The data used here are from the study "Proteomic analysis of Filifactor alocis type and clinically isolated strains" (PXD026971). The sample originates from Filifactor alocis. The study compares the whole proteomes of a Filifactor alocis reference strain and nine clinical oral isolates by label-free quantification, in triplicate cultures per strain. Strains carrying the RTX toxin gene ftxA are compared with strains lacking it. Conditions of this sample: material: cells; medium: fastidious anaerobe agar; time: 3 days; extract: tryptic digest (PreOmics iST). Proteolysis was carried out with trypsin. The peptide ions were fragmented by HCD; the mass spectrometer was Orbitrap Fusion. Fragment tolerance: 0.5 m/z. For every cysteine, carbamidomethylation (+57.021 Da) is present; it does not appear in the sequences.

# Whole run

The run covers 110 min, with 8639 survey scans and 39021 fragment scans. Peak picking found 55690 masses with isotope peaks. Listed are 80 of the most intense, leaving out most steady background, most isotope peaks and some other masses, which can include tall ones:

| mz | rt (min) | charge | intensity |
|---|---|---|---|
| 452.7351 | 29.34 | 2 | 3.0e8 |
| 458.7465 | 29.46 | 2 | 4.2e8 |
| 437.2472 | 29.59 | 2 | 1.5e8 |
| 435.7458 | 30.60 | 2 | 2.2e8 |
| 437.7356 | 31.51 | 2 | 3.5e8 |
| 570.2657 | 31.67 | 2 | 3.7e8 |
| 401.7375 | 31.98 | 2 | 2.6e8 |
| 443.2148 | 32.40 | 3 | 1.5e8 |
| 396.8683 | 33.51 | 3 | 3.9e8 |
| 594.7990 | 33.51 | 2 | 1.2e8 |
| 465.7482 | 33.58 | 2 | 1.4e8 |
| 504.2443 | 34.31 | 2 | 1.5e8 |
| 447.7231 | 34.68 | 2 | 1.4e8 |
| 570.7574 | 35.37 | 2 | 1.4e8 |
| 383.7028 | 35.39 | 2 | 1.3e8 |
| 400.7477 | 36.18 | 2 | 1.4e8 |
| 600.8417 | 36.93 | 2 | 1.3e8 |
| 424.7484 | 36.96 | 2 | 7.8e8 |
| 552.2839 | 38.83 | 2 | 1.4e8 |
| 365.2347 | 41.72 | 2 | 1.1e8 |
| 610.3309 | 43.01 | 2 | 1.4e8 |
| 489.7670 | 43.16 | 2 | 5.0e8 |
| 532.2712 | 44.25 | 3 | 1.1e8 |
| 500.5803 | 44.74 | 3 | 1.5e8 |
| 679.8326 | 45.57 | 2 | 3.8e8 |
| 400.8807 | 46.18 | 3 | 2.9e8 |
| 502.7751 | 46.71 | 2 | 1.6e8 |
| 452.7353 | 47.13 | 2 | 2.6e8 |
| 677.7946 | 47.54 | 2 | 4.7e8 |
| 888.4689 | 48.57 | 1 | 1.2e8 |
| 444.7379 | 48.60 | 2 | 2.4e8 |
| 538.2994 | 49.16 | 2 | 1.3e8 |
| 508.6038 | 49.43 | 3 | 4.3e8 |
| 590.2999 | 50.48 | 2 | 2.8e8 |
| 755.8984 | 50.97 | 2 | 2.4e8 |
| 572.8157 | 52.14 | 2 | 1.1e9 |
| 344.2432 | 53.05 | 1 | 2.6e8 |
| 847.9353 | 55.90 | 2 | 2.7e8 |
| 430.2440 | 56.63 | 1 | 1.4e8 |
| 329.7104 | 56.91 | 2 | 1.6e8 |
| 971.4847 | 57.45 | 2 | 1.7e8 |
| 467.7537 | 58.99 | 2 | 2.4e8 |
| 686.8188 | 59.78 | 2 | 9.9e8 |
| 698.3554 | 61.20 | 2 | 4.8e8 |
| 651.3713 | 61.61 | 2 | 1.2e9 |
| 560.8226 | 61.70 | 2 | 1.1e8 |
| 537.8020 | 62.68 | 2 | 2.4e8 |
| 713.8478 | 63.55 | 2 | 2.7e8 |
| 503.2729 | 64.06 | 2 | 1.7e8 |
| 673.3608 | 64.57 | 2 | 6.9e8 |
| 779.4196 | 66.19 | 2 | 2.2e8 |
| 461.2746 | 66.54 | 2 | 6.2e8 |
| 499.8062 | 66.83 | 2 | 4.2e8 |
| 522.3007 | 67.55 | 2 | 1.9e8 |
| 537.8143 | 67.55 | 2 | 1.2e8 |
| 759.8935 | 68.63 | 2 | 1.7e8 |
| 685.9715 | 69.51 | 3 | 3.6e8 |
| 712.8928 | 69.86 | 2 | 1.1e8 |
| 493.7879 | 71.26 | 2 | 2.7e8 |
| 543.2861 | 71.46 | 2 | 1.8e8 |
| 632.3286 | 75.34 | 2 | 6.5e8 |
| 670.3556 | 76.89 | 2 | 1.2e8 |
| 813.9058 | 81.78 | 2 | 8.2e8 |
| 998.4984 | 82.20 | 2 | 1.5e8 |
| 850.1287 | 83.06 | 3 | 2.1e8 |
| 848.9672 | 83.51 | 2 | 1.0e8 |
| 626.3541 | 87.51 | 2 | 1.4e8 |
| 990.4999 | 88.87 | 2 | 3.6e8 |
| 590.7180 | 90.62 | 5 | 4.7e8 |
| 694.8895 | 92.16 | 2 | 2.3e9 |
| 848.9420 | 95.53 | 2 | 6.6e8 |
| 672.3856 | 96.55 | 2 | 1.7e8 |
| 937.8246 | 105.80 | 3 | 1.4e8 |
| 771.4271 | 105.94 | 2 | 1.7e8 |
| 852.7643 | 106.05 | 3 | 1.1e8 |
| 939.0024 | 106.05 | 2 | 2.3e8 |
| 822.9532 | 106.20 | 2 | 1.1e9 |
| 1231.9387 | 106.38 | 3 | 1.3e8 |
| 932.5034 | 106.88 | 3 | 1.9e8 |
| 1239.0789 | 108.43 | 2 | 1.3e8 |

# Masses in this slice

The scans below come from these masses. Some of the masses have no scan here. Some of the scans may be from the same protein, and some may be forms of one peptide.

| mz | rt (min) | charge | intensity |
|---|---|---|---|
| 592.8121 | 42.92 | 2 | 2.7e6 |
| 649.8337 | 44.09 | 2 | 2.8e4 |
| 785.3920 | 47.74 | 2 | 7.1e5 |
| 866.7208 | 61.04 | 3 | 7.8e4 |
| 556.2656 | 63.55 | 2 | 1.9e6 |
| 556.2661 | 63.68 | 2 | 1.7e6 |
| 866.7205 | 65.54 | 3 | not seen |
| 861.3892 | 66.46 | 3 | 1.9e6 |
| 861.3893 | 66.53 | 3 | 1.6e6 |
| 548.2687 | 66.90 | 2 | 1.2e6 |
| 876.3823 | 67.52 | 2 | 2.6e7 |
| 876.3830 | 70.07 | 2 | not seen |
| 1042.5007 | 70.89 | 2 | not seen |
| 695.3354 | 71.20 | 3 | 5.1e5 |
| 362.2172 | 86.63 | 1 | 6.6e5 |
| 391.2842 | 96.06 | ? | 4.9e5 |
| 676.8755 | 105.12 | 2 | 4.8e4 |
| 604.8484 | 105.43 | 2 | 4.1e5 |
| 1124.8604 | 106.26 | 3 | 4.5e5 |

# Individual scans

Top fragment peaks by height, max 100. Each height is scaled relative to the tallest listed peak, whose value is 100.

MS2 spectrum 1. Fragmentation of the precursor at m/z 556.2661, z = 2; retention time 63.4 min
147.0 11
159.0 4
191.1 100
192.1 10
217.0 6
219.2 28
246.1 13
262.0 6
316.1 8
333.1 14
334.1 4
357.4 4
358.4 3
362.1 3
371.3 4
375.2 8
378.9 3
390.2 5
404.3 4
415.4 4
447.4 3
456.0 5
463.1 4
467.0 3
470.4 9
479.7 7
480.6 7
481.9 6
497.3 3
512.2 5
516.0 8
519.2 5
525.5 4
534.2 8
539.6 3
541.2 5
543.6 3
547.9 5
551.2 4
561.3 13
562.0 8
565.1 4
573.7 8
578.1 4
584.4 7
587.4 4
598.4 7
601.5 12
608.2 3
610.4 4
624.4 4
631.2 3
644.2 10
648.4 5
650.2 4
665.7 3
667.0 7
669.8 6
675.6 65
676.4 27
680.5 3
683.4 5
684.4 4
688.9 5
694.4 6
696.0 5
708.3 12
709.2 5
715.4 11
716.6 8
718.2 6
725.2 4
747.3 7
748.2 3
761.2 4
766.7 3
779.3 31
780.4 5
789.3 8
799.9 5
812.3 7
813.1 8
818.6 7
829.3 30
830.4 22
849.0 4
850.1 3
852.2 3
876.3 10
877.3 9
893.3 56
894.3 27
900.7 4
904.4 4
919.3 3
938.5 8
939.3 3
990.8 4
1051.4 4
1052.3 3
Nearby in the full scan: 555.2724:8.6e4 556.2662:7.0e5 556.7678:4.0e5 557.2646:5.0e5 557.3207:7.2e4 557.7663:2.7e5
Peak assignments: 147.0 (y1 +K); 246.1 (y2 +V); 375.2 (y3 +E); 561.3 (y4 +W); 708.3 (y5 +M(ox)); 779.3 (y6 +A); 893.3 (y7 +N); 219.2 (b2 +AF); 333.1 (b3 +N); 551.2 (b5 +AM(ox)); 876.3 (y7-17); 316.1 (b3-17); 534.2 (b5-17); 191.1 (a2); 159.0 (Imm-W); 709.2 (y5 M+1); 780.4 (y6 M+1); 894.3 (y7 M+1)
Best hit: AFNAM(ox)WEVK
Posterior probability: 99%

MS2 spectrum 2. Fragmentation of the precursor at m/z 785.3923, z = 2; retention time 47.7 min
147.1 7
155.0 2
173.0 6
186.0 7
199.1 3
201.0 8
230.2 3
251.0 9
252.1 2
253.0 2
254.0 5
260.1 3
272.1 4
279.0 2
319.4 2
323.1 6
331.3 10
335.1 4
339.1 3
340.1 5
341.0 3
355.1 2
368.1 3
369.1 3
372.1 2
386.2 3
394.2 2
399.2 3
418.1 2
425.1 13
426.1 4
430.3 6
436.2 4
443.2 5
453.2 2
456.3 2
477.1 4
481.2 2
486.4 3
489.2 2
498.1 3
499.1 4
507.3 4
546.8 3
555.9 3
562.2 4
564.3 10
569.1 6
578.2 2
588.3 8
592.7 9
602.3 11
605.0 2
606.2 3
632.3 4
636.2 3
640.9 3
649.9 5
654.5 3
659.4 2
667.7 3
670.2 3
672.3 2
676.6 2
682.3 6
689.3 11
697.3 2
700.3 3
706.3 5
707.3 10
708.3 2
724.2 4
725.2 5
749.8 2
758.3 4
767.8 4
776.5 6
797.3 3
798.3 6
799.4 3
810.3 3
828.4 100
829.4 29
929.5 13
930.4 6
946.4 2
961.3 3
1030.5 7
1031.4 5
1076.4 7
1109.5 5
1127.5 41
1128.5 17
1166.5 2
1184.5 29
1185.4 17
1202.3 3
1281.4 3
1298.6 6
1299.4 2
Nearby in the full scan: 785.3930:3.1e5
Peak assignments: 147.1 (y1 +K); 260.1 (y2 +L); 331.3 (y3 +A); 430.3 (y4 +V); 602.3 (y6 +GD); 828.4 (y8 +PE); 929.5 (y9 +T); 1030.5 (y10 +T); 1127.5 (y11 +P); 564.3 (y11^2); 1184.5 (y12 +G); 592.7 (y12^2); 1298.6 (y13 +N); 201.0 (b2 +EA); 272.1 (b3 +A); 386.2 (b4 +N); 443.2 (b5 +G); 1166.5 (y12-18); 254.0 (b3-18); 368.1 (b4-18); 369.1 (b4-17); 425.1 (b5-18); 725.2 (b8-17); 173.0 (a2); 829.4 (y8 M+1); 930.4 (y9 M+1); 1031.4 (y10 M+1); 1128.5 (y11 M+1); 1185.4 (y12 M+1); 1299.4 (y13 M+1)
Best hit: EAANGPTTPEGDVALK
Posterior probability: 99%

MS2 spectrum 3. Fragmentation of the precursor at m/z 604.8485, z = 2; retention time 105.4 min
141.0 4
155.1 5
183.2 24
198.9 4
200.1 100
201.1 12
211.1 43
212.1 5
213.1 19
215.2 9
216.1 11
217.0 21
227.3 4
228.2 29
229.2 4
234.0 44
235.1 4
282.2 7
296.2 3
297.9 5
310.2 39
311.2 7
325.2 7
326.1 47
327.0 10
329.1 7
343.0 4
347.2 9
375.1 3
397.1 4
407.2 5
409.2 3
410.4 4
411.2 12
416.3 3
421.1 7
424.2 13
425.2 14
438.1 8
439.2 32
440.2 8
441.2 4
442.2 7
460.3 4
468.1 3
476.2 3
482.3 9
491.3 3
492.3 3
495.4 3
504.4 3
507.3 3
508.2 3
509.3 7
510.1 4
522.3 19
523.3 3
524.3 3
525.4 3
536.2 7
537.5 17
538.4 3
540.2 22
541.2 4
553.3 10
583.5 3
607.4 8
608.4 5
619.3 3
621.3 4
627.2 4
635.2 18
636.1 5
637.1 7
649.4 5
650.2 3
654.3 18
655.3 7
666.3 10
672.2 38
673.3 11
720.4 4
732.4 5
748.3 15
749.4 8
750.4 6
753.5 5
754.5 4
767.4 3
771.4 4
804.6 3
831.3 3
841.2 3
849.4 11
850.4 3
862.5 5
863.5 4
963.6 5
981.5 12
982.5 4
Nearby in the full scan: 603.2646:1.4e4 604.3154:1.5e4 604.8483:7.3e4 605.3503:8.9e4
Peak assignments: 234.0 (y2 +TN); 347.2 (y3 +L); 460.3 (y4 +I); 672.2 (y6 +PD); 771.4 (y7 +V); 981.5 (y9 +PL); 228.2 (b2 +NI); 325.2 (b3 +P); 438.1 (b4 +L); 537.5 (b5 +V); 862.5 (b8 +PDI); 216.1 (y2-18); 217.0 (y2-17); 329.1 (y3-18); 442.2 (y4-18); 654.3 (y6-18); 211.1 (b2-17); 732.4 (b7-17); 200.1 (a2); 538.4 (b5 M+1); 673.3 (y6 M+1); 982.5 (y9 M+1)
Best hit: NIPLVPDILTN
Posterior probability: 99%

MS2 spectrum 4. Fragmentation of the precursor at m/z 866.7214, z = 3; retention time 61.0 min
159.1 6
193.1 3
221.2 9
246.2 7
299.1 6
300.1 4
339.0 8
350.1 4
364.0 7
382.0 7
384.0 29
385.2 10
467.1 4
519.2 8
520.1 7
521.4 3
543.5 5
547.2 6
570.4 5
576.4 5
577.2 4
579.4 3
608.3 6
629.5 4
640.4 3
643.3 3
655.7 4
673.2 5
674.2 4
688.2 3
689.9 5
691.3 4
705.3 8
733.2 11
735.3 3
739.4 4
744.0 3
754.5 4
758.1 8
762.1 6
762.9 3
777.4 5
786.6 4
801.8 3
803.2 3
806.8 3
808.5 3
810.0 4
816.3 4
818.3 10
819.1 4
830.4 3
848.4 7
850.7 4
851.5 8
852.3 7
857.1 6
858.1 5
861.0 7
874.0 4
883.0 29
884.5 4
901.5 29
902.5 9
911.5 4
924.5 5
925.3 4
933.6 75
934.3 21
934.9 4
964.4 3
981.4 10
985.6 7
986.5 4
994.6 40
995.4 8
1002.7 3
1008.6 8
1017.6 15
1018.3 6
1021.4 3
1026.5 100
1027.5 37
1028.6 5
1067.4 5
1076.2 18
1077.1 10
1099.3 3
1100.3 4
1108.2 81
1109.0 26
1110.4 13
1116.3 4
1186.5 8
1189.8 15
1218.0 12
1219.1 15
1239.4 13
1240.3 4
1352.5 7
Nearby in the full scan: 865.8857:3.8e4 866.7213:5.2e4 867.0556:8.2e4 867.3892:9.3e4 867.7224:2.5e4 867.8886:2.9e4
Peak assignments: 246.2 (y2 +VK); 608.3 (y5 +QSM(ox)); 1021.4 (y8 +RQE); 640.4 (y10^2 +EE); 689.9 (y11^2 +V); 818.3 (y13^2 +QE); 883.0 (y14^2 +E); 933.6 (y15^2 +T); 1026.5 (y16^2 +W); 1108.2 (y17^2 +Y); 1189.8 (y18^2 +Y); 221.2 (b2 +YG); 384.0 (b3 +Y); 547.2 (b4 +Y); 733.2 (b5 +W); 1017.6 (y16-18^2); 816.3 (b6-18); 705.3 (a5); 159.1 (Imm-W); 385.2 (b3 M+1)
Best hit: YGYYWTEQEVEERQEQSM(ox)VK
Posterior probability: 99%

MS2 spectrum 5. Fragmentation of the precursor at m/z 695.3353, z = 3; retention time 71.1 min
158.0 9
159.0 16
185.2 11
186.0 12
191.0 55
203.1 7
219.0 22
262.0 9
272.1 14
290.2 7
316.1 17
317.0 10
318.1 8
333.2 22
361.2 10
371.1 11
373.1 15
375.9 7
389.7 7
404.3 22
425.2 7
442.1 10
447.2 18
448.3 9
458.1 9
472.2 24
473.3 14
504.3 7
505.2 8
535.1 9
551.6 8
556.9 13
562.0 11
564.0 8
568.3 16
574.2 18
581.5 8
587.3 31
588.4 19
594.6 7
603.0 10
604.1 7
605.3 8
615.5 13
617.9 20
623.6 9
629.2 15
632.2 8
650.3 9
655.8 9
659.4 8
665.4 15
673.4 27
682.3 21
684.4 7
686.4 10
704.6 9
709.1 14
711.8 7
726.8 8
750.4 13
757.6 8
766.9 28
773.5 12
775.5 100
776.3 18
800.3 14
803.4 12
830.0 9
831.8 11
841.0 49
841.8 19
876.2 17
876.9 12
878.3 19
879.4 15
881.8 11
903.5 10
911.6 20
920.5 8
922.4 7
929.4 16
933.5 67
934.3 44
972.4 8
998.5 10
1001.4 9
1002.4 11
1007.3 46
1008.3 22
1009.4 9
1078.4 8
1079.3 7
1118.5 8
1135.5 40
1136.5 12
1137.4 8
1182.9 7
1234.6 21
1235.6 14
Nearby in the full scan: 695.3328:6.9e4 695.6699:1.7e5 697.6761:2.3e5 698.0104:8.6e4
Peak assignments: 272.1 (y2 +PR); 373.1 (y3 +T); 472.2 (y4 +V); 587.3 (y5 +D); 750.4 (y6 +Y); 375.9 (y6^2); 878.3 (y7 +Q); 504.3 (y8^2 +E); 1135.5 (y9 +K); 568.3 (y9^2); 1234.6 (y10 +V); 617.9 (y10^2); 682.3 (y11^2 +E); 775.5 (y12^2 +W); 841.0 (y13^2 +M); 876.9 (y14^2 +A); 933.5 (y15^2 +N); 219.0 (b2 +AF); 333.2 (b3 +N); 535.1 (b5 +AM); 158.0 (y1-17); 316.1 (b3-17); 191.0 (a2); 1007.3 (y8 or y16^2); 159.0 (Imm-W); 1136.5 (y9 M+1); 1235.6 (y10 M+1)
Best hit: AFNAMWEVKEQYDVTPR
Posterior probability: 99%

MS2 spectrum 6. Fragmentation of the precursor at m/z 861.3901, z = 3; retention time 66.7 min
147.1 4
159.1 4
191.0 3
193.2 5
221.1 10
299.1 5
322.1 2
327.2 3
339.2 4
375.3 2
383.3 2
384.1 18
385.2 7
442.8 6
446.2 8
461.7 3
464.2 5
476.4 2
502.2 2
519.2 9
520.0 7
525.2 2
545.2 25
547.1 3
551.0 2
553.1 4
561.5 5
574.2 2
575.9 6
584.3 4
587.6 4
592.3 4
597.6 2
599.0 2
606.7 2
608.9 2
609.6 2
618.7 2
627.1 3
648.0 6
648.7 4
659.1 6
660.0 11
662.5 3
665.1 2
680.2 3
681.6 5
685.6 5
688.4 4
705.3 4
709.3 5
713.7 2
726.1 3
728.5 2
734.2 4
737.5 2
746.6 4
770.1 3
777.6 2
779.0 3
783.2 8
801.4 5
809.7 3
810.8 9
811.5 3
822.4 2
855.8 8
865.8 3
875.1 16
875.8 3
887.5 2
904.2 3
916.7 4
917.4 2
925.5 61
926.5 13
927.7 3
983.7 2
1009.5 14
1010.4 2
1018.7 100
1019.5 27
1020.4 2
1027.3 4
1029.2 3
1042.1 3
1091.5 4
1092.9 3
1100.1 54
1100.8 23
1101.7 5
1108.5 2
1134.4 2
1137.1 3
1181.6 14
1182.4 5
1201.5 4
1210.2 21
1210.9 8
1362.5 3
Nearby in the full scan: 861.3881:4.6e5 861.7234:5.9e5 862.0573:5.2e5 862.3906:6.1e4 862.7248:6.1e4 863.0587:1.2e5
Against scan 4, this peptide measures about 15.99 Da lighter. Recurring here: that scan's b2 and b3. Moved by the same mass, divided by the ion's charge: scan 4's y5 to 592.3, y14^2 to 875.1, y15^2 to 925.5, y16^2 to 1018.7, y17^2 to 1100.1.
Peak assignments: 147.1 (y1 +K); 464.2 (y4 +SMV); 592.3 (y5 +Q); 1134.4 (y9); 746.6 (y12^2 +EVE); 810.8 (y13^2 +Q); 875.1 (y14^2 +E); 925.5 (y15^2 +T); 1018.7 (y16^2 +W); 1100.1 (y17^2 +Y); 1181.6 (y18^2 +Y); 1210.2 (y19^2 +G); 221.1 (b2 +YG); 384.1 (b3 +Y); 660.0 (b10^2); 446.2 (y4-18); 1009.5 (y16-18^2); 519.2 (a4); 855.8 (parent-18^3); 159.1 (Imm-W)
Best hit: YGYYWTEQEVEERQEQSMVK
Posterior probability: 99%

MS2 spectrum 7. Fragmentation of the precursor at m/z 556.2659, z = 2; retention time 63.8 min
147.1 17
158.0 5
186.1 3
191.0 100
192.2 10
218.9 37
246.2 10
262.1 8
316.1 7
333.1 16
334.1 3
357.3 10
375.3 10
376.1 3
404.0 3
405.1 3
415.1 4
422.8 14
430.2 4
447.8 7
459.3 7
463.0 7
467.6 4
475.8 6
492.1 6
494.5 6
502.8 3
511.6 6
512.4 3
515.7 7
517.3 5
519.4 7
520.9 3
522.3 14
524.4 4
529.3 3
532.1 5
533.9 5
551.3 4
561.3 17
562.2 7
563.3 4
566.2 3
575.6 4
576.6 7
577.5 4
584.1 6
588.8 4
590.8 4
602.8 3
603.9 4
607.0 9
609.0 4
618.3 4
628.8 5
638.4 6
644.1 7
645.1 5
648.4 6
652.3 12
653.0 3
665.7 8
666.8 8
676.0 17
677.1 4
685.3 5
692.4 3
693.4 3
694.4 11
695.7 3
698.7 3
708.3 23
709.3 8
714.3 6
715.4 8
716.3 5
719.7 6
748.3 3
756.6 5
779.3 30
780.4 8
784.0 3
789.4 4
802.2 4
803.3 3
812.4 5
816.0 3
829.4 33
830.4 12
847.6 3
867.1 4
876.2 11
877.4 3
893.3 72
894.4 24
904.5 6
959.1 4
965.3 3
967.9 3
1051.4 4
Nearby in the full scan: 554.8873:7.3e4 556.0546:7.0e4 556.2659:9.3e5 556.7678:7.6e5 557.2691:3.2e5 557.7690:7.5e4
The same precursor as scan 1 and at about the same time. Recurring here: scan 1's b3, y1, y2, y3, y4, y5, y6 and y7.
Peak assignments: 147.1 (y1 +K); 246.2 (y2 +V); 375.3 (y3 +E); 561.3 (y4 +W); 708.3 (y5 +M(ox)); 779.3 (y6 +A); 893.3 (y7 +N); 218.9 (b2 +AF); 333.1 (b3 +N); 965.3 (b8); 316.1 (b3-17); 191.0 (a2); 376.1 (y3 M+1); 562.2 (y4 M+1); 780.4 (y6 M+1); 894.4 (y7 M+1)
Best hit: AFNAM(ox)WEVK
Posterior probability: 99%

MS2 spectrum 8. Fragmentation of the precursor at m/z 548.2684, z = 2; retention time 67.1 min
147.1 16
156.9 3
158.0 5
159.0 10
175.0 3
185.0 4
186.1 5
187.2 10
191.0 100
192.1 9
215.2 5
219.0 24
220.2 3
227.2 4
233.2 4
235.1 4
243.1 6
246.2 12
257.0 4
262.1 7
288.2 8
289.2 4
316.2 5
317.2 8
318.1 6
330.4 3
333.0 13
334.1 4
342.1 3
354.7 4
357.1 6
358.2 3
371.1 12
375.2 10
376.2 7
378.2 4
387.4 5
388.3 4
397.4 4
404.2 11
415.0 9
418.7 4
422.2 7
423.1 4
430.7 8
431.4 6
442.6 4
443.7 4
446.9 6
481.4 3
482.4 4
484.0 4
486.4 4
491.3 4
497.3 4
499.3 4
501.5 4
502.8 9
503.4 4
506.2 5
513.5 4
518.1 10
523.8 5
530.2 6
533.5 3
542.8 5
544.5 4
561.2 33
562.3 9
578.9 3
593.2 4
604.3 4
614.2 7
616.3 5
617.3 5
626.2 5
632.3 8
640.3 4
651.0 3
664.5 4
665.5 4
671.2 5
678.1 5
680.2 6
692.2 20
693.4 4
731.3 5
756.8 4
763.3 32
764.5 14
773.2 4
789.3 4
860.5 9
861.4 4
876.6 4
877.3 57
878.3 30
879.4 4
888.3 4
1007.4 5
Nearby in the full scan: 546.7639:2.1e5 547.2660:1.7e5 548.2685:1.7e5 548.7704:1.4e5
Against scan 7, the neutral mass is about 15.99 Da lighter. Shared peaks include scan 7's b2, b3, y1, y2, y3 and y4. Shifted by that mass: scan 7's y5 to 692.2, y6 to 763.3, y7 to 877.3.
Peak assignments: 147.1 (y1 +K); 246.2 (y2 +V); 375.2 (y3 +E); 561.2 (y4 +W); 692.2 (y5 +M); 763.3 (y6 +A); 877.3 (y7 +N); 219.0 (b2 +AF); 333.0 (b3 +N); 404.2 (b4 +A); 357.1 (y3-18); 1007.4 (y8-17); 518.1 (b5-17); 191.0 (a2); 159.0 (Imm-W); 562.3 (y4 M+1); 693.4 (y5 M+1); 878.3 (y7 M+1)
Best hit: AFNAMWEVK
Posterior probability: 99%

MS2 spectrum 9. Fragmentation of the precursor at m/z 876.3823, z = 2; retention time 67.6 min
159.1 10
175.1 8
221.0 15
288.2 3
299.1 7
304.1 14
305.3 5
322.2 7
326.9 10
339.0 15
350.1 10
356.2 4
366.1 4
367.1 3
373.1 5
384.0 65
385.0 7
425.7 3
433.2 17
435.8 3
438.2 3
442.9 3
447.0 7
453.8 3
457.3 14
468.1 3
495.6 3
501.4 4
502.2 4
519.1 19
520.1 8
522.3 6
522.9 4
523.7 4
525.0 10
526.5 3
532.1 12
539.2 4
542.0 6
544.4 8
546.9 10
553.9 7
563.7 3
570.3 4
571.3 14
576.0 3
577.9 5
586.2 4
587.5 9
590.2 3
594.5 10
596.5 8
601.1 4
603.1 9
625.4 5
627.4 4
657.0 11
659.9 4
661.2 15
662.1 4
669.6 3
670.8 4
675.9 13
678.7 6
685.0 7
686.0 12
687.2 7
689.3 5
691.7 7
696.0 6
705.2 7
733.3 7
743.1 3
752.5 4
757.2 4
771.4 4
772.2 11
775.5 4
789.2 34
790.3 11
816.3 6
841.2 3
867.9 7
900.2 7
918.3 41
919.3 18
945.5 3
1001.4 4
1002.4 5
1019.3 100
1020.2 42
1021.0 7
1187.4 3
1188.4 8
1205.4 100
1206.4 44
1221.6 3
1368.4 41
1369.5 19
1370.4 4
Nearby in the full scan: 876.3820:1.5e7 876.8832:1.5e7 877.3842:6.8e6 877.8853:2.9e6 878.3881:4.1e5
Relative to scan 6, the neutral mass is about 830.40 Da lighter. Recurring here: that scan's b2 and b3. Shifted by that mass, divided by the ion's charge: scan 6's y9 to 304.1 (y2 here), y16^2 to 603.1 (y9^2 here).
Peak assignments: 175.1 (y1 +R); 304.1 (y2 +E); 433.2 (y3 +E); 532.1 (y4 +V); 661.2 (y5 +E); 789.2 (y6 +Q); 918.3 (y7 +E); 1019.3 (y8 +T); 1205.4 (y9 +W); 603.1 (y9^2); 1368.4 (y10 +Y); 221.0 (b2 +YG); 384.0 (b3 +Y); 733.3 (b5 +YW); 772.2 (y6-17); 900.2 (y7-18); 1002.4 (y8-17); 1187.4 (y9-18); 1188.4 (y9-17); 675.9 (y10-18^2); 366.1 (b3-18); 816.3 (b6-18); 519.1 (a4); 705.2 (a5); 159.1 (Imm-W); 385.0 (b3 M+1); 662.1 (y5 M+1); 790.3 (y6 M+1); 919.3 (y7 M+1); 1020.2 (y8 M+1); 1206.4 (y9 M+1); 1369.5 (y10 M+1)
Best hit: YGYYWTEQEVEER
Posterior probability: 99%

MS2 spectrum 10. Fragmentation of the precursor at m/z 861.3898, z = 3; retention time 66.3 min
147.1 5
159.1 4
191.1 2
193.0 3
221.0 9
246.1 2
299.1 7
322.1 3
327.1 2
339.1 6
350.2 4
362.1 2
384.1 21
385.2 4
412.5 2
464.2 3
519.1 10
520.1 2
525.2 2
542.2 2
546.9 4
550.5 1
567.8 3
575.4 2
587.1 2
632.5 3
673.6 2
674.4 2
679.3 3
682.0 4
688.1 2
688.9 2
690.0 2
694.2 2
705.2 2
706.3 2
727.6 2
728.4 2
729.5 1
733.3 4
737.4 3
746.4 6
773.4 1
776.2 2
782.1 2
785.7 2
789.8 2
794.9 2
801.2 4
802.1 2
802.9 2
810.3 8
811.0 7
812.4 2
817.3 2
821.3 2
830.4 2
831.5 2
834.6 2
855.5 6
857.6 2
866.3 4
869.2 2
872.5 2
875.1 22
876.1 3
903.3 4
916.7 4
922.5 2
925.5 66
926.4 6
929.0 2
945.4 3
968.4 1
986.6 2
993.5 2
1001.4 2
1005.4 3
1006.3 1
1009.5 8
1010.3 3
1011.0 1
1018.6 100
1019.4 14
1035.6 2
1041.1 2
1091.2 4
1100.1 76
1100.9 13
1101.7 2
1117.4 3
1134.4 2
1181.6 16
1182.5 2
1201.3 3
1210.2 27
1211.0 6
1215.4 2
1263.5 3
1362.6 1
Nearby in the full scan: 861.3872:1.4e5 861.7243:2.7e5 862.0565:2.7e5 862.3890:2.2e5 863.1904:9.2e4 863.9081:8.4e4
The same precursor as scan 6 and at about the same time. The peaks in common include that scan's y12^2, y13^2, y14^2, y15^2, y16^2, y17^2, y18^2 and y19^2.
Peak assignments: 147.1 (y1 +K); 246.1 (y2 +V); 464.2 (y4 +SM); 1005.4 (y8); 1134.4 (y9 +E); 567.8 (y9^2); 1263.5 (y10 +E); 632.5 (y10^2); 682.0 (y11^2 +V); 746.4 (y12^2 +E); 810.3 (y13^2 +Q); 875.1 (y14^2 +E); 925.5 (y15^2 +T); 1018.6 (y16^2 +W); 1100.1 (y17^2 +Y); 1181.6 (y18^2 +Y); 1210.2 (y19^2 +G); 221.0 (b2 +YG); 384.1 (b3 +Y); 733.3 (b5 +YW); 1117.4 (y9-17); 193.0 (a2); 519.1 (a4); 855.5 (parent-18^3); 159.1 (Imm-W); 385.2 (b3 M+1); 1006.3 (y8 M+1)
Best hit: YGYYWTEQEVEERQEQSMVK
Posterior probability: 99%

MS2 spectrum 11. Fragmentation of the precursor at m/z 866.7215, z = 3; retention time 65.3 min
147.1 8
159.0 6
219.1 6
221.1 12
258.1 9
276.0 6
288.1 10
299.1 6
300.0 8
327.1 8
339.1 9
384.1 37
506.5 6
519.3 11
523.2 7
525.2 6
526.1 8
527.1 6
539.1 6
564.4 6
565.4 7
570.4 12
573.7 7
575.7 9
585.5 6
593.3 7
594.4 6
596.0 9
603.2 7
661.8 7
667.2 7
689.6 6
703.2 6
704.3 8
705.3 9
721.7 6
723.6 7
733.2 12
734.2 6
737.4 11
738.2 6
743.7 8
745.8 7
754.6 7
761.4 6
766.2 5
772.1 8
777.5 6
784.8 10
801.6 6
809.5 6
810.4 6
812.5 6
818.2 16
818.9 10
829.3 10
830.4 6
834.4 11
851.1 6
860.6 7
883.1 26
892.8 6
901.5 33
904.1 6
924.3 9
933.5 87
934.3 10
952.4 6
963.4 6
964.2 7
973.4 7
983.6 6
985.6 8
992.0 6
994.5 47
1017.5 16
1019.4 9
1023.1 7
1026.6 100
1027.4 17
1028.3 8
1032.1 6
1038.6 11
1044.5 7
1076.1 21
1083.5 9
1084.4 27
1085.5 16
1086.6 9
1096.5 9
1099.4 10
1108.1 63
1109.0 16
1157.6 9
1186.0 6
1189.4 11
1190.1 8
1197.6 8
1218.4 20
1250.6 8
The same precursor as scan 4, but 4 min later. Shared peaks include that scan's b2, b3, y14^2, y15^2, y16^2, y17^2 and y18^2.
Peak assignments: 147.1 (y1 +K); 737.4 (y6); 754.6 (y12^2); 883.1 (y14^2 +EQ); 933.5 (y15^2 +T); 1026.6 (y16^2 +W); 1108.1 (y17^2 +Y); 1189.4 (y18^2 +Y); 1218.4 (y19^2 +G); 221.1 (b2 +YG); 384.1 (b3 +Y); 834.4 (b6 +YWT); 963.4 (b7 +E); 1017.5 (y16-18^2); 519.3 (a4); 159.0 (Imm-W)
Best hit: YGYYWTEQEVEERQEQSM(ox)VK
Posterior probability: 99%

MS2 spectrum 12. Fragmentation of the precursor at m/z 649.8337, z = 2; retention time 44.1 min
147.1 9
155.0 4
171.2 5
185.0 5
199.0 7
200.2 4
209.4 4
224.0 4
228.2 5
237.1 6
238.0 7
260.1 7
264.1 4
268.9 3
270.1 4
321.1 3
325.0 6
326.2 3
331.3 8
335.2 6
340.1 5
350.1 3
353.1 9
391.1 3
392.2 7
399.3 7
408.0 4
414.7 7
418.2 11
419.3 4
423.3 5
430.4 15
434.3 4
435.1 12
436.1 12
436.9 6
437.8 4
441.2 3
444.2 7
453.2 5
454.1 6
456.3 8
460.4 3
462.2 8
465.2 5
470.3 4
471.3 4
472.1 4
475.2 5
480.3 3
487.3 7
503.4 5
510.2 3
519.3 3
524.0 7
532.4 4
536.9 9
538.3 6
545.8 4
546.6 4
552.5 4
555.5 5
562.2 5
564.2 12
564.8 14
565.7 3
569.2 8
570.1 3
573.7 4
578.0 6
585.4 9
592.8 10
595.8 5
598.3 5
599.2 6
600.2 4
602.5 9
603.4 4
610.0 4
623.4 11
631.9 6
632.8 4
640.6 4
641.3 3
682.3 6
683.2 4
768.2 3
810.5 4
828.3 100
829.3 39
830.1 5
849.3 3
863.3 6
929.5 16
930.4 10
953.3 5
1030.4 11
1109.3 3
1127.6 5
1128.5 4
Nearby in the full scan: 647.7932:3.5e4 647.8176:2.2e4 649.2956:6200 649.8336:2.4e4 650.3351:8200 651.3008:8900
Compared with scan 2, the neutral mass is about 271.12 Da lighter. The peaks in common include that scan's y4, y6, y8, y9, y10, y11, y11^2 and y12^2.
Peak assignments: 147.1 (y1 +K); 260.1 (y2 +L); 331.3 (y3 +A); 430.4 (y4 +V); 602.5 (y6 +GD); 828.3 (y8 +PE); 929.5 (y9 +T); 1030.4 (y10 +T); 1127.6 (y11 +P); 564.2 (y11^2); 592.8 (y12^2 +G); 585.4 (y6-17); 810.5 (y8-18); 155.0 (b2-17); 353.1 (b4-17); 453.2 (b5-18); 603.4 (y6 M+1); 829.3 (y8 M+1); 930.4 (y9 M+1); 1128.5 (y11 M+1)
Best hit: NGPTTPEGDVALK
Posterior probability: 99%

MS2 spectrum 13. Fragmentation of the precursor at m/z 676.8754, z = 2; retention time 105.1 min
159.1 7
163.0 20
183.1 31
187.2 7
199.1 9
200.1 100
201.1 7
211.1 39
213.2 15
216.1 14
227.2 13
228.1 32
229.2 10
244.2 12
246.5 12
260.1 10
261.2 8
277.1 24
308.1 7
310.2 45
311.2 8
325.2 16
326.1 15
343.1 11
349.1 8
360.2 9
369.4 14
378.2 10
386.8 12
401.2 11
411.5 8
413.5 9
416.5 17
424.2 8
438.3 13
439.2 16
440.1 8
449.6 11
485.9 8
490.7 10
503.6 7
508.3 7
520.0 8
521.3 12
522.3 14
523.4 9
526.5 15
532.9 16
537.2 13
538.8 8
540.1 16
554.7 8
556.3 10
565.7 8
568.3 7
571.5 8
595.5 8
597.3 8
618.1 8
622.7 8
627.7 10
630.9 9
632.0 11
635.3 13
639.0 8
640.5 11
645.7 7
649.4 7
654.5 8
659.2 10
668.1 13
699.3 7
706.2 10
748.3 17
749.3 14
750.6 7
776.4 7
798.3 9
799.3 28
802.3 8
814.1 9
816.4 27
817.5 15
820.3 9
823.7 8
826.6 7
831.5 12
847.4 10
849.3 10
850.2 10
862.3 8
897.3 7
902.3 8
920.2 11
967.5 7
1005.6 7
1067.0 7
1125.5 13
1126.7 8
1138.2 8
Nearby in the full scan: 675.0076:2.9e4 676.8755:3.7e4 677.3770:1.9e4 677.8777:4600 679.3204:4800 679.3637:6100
Against scan 3, this peptide measures about 144.05 Da heavier. The peaks in common include that scan's b2, b3 and b4. Shifted by that mass: scan 3's y2 to 378.2 (y4 here), y6 to 816.4 (y8 here), y9 to 1125.5 (y11 here).
Peak assignments: 163.0 (y2 +SG); 277.1 (y3 +N); 378.2 (y4 +T); 816.4 (y8); 1125.5 (y11 +PLV); 228.1 (b2 +NI); 325.2 (b3 +P); 438.3 (b4 +L); 260.1 (y3-17); 360.2 (y4-18); 211.1 (b2-17); 308.1 (b3-17); 200.1 (a2); 668.1 (parent-18^2); 817.5 (y8 M+1); 1126.7 (y11 M+1)
Best hit: NIPLVPDILTNSG
Posterior probability: 99%

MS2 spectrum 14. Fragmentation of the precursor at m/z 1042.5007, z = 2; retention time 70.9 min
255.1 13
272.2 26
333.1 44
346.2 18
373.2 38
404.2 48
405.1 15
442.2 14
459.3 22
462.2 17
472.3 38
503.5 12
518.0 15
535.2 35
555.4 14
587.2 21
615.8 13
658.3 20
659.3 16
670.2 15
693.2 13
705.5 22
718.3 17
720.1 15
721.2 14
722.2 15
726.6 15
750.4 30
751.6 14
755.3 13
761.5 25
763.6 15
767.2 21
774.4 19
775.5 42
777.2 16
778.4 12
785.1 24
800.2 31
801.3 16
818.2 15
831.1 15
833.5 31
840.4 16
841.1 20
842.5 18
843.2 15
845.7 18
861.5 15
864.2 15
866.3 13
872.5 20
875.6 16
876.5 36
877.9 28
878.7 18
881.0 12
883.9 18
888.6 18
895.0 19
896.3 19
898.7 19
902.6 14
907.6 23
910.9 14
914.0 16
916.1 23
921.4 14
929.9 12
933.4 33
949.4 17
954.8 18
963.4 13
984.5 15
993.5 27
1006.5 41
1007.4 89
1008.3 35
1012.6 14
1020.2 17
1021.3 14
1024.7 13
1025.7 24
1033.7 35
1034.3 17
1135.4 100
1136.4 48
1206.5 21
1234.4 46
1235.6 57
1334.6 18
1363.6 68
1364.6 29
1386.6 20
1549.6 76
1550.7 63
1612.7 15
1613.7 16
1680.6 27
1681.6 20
The same neutral mass as scan 5, at another charge and at about the same time. Shared peaks include scan 5's y4, y5, y6, y9, y10, y12^2, y14^2 and y15^2.
Peak assignments: 272.2 (y2 +PR); 373.2 (y3 +T); 472.3 (y4 +V); 587.2 (y5 +D); 750.4 (y6 +Y); 1007.4 (y8 +EQ); 1135.4 (y9 +K); 1234.4 (y10 +V); 1363.6 (y11 +E); 1549.6 (y12 +W); 775.5 (y12^2); 1680.6 (y13 +M); 876.5 (y14^2 +A); 933.4 (y15^2 +N); 333.1 (b3 +AFN); 404.2 (b4 +A); 535.2 (b5 +M); 949.4 (b8 +WEV); 1206.5 (b10 +KE); 1334.6 (b11 +Q); 1612.7 (b13 +YD); 255.1 (y2-17); 518.0 (b5-17); 693.2 (a6); 1033.7 (parent-18^2); 405.1 (b4 M+1); 751.6 (y6 M+1); 1008.3 (y8 M+1); 1136.4 (y9 M+1); 1364.6 (y11 M+1); 1550.7 (y12 M+1); 1613.7 (b13 M+1); 1681.6 (y13 M+1)
Best hit: AFNAMWEVKEQYDVTPR
Posterior probability: 99%

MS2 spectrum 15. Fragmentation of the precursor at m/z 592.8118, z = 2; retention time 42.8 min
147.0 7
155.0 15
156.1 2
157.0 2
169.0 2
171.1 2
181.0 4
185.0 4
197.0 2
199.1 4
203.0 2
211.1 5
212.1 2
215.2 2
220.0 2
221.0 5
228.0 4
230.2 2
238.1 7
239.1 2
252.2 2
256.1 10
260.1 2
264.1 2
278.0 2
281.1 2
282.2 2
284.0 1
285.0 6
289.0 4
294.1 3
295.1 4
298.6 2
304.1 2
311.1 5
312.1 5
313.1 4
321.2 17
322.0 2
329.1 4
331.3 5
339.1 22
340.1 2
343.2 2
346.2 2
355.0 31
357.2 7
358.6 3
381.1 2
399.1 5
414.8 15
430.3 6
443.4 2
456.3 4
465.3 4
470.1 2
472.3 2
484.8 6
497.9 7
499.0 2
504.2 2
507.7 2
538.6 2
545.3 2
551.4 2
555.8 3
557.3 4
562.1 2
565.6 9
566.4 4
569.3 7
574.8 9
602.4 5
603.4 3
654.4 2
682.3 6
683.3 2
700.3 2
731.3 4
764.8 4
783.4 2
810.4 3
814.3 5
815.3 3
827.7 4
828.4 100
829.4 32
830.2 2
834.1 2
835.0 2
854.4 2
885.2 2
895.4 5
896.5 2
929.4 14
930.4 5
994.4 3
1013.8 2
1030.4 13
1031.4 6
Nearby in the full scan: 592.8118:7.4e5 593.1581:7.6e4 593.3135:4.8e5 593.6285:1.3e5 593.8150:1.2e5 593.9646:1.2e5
Compared with scan 12, this peptide measures about 114.04 Da lighter. Recurring here: scan 12's y1, y2, y3, y4, y6, y8, y9 and y10.
Peak assignments: 147.0 (y1 +K); 260.1 (y2 +L); 331.3 (y3 +A); 430.3 (y4 +V); 602.4 (y6 +GD); 731.3 (y7 +E); 828.4 (y8 +P); 414.8 (y8^2); 929.4 (y9 +T); 1030.4 (y10 +T); 155.0 (b2 +GP); 256.1 (b3 +T); 357.2 (b4 +T); 810.4 (y8-18); 238.1 (b3-18); 339.1 (b4-18); 228.0 (a3); 329.1 (a4); 829.4 (y8 M+1); 930.4 (y9 M+1); 1031.4 (y10 M+1)
Best hit: GPTTPEGDVALK
Posterior probability: 99%

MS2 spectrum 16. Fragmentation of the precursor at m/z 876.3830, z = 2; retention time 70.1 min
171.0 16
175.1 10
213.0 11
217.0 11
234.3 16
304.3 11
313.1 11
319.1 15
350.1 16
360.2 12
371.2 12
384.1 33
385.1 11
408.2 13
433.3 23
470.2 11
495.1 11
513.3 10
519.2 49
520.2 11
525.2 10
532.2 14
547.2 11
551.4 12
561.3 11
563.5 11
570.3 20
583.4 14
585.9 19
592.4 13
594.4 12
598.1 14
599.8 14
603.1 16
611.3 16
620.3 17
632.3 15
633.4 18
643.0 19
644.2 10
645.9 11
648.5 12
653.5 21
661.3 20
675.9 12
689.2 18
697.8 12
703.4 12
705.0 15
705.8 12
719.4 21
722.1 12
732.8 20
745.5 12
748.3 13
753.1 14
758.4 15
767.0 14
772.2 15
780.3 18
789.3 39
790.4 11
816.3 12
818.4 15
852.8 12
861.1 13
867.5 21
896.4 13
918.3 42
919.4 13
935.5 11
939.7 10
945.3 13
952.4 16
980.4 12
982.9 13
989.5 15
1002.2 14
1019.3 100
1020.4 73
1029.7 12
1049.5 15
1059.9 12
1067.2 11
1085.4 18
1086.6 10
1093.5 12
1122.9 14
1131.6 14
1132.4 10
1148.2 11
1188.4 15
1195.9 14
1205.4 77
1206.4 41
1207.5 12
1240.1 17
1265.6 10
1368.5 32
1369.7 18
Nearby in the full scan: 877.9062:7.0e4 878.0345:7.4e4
The same precursor as scan 9, but 2 min later. Recurring here: that scan's y3, y4, y5, y6, y7, y8, y9 and y10.
Peak assignments: 175.1 (y1 +R); 433.3 (y3 +EE); 532.2 (y4 +V); 661.3 (y5 +E); 789.3 (y6 +Q); 918.3 (y7 +E); 1019.3 (y8 +T); 1205.4 (y9 +W); 1368.5 (y10 +Y); 384.1 (b3 +YGY); 547.2 (b4 +Y); 1188.4 (y9-17); 816.3 (b6-18); 945.3 (b7-18); 519.2 (a4); 867.5 (parent-18^2); 385.1 (b3 M+1); 790.4 (y6 M+1); 919.4 (y7 M+1); 1020.4 (y8 M+1); 1206.4 (y9 M+1)
Best hit: YGYYWTEQEVEER
Posterior probability: 99%

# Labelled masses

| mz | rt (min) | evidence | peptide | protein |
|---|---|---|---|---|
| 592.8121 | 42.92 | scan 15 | GPTTPEGDVALK | gluD |
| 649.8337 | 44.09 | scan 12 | NGPTTPEGDVALK | gluD |
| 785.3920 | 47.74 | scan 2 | EAANGPTTPEGDVALK | gluD |
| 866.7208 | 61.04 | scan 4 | YGYYWTEQEVEERQEQSM(ox)VK | gluD |
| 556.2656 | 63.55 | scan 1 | AFNAM(ox)WEVK | gluD |
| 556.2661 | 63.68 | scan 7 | AFNAM(ox)WEVK | gluD |
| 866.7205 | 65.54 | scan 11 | YGYYWTEQEVEERQEQSM(ox)VK | gluD |
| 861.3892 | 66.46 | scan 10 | YGYYWTEQEVEERQEQSMVK | gluD |
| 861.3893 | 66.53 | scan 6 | YGYYWTEQEVEERQEQSMVK | gluD |
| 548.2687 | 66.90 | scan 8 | AFNAMWEVK | gluD |
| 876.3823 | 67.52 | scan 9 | YGYYWTEQEVEER | gluD |
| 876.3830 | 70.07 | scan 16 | YGYYWTEQEVEER | gluD |
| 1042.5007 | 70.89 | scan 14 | AFNAMWEVKEQYDVTPR | gluD |
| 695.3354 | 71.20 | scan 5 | AFNAMWEVKEQYDVTPR | gluD |
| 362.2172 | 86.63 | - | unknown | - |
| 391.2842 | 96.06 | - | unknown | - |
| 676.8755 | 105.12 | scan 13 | NIPLVPDILTNSG | gluD |
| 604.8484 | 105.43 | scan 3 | NIPLVPDILTN | gluD |
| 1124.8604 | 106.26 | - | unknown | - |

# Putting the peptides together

- Scans 1, 2, 3, 4, 5, 6, 7, 8, 9, 10, 11, 12, 13, 14, 15 and 16: 9 peptides of Glutamate dehydrogenase (gluD, D6GU59). These scans cover residues 322-337, 340-352 and 366-402 of its 423 residues.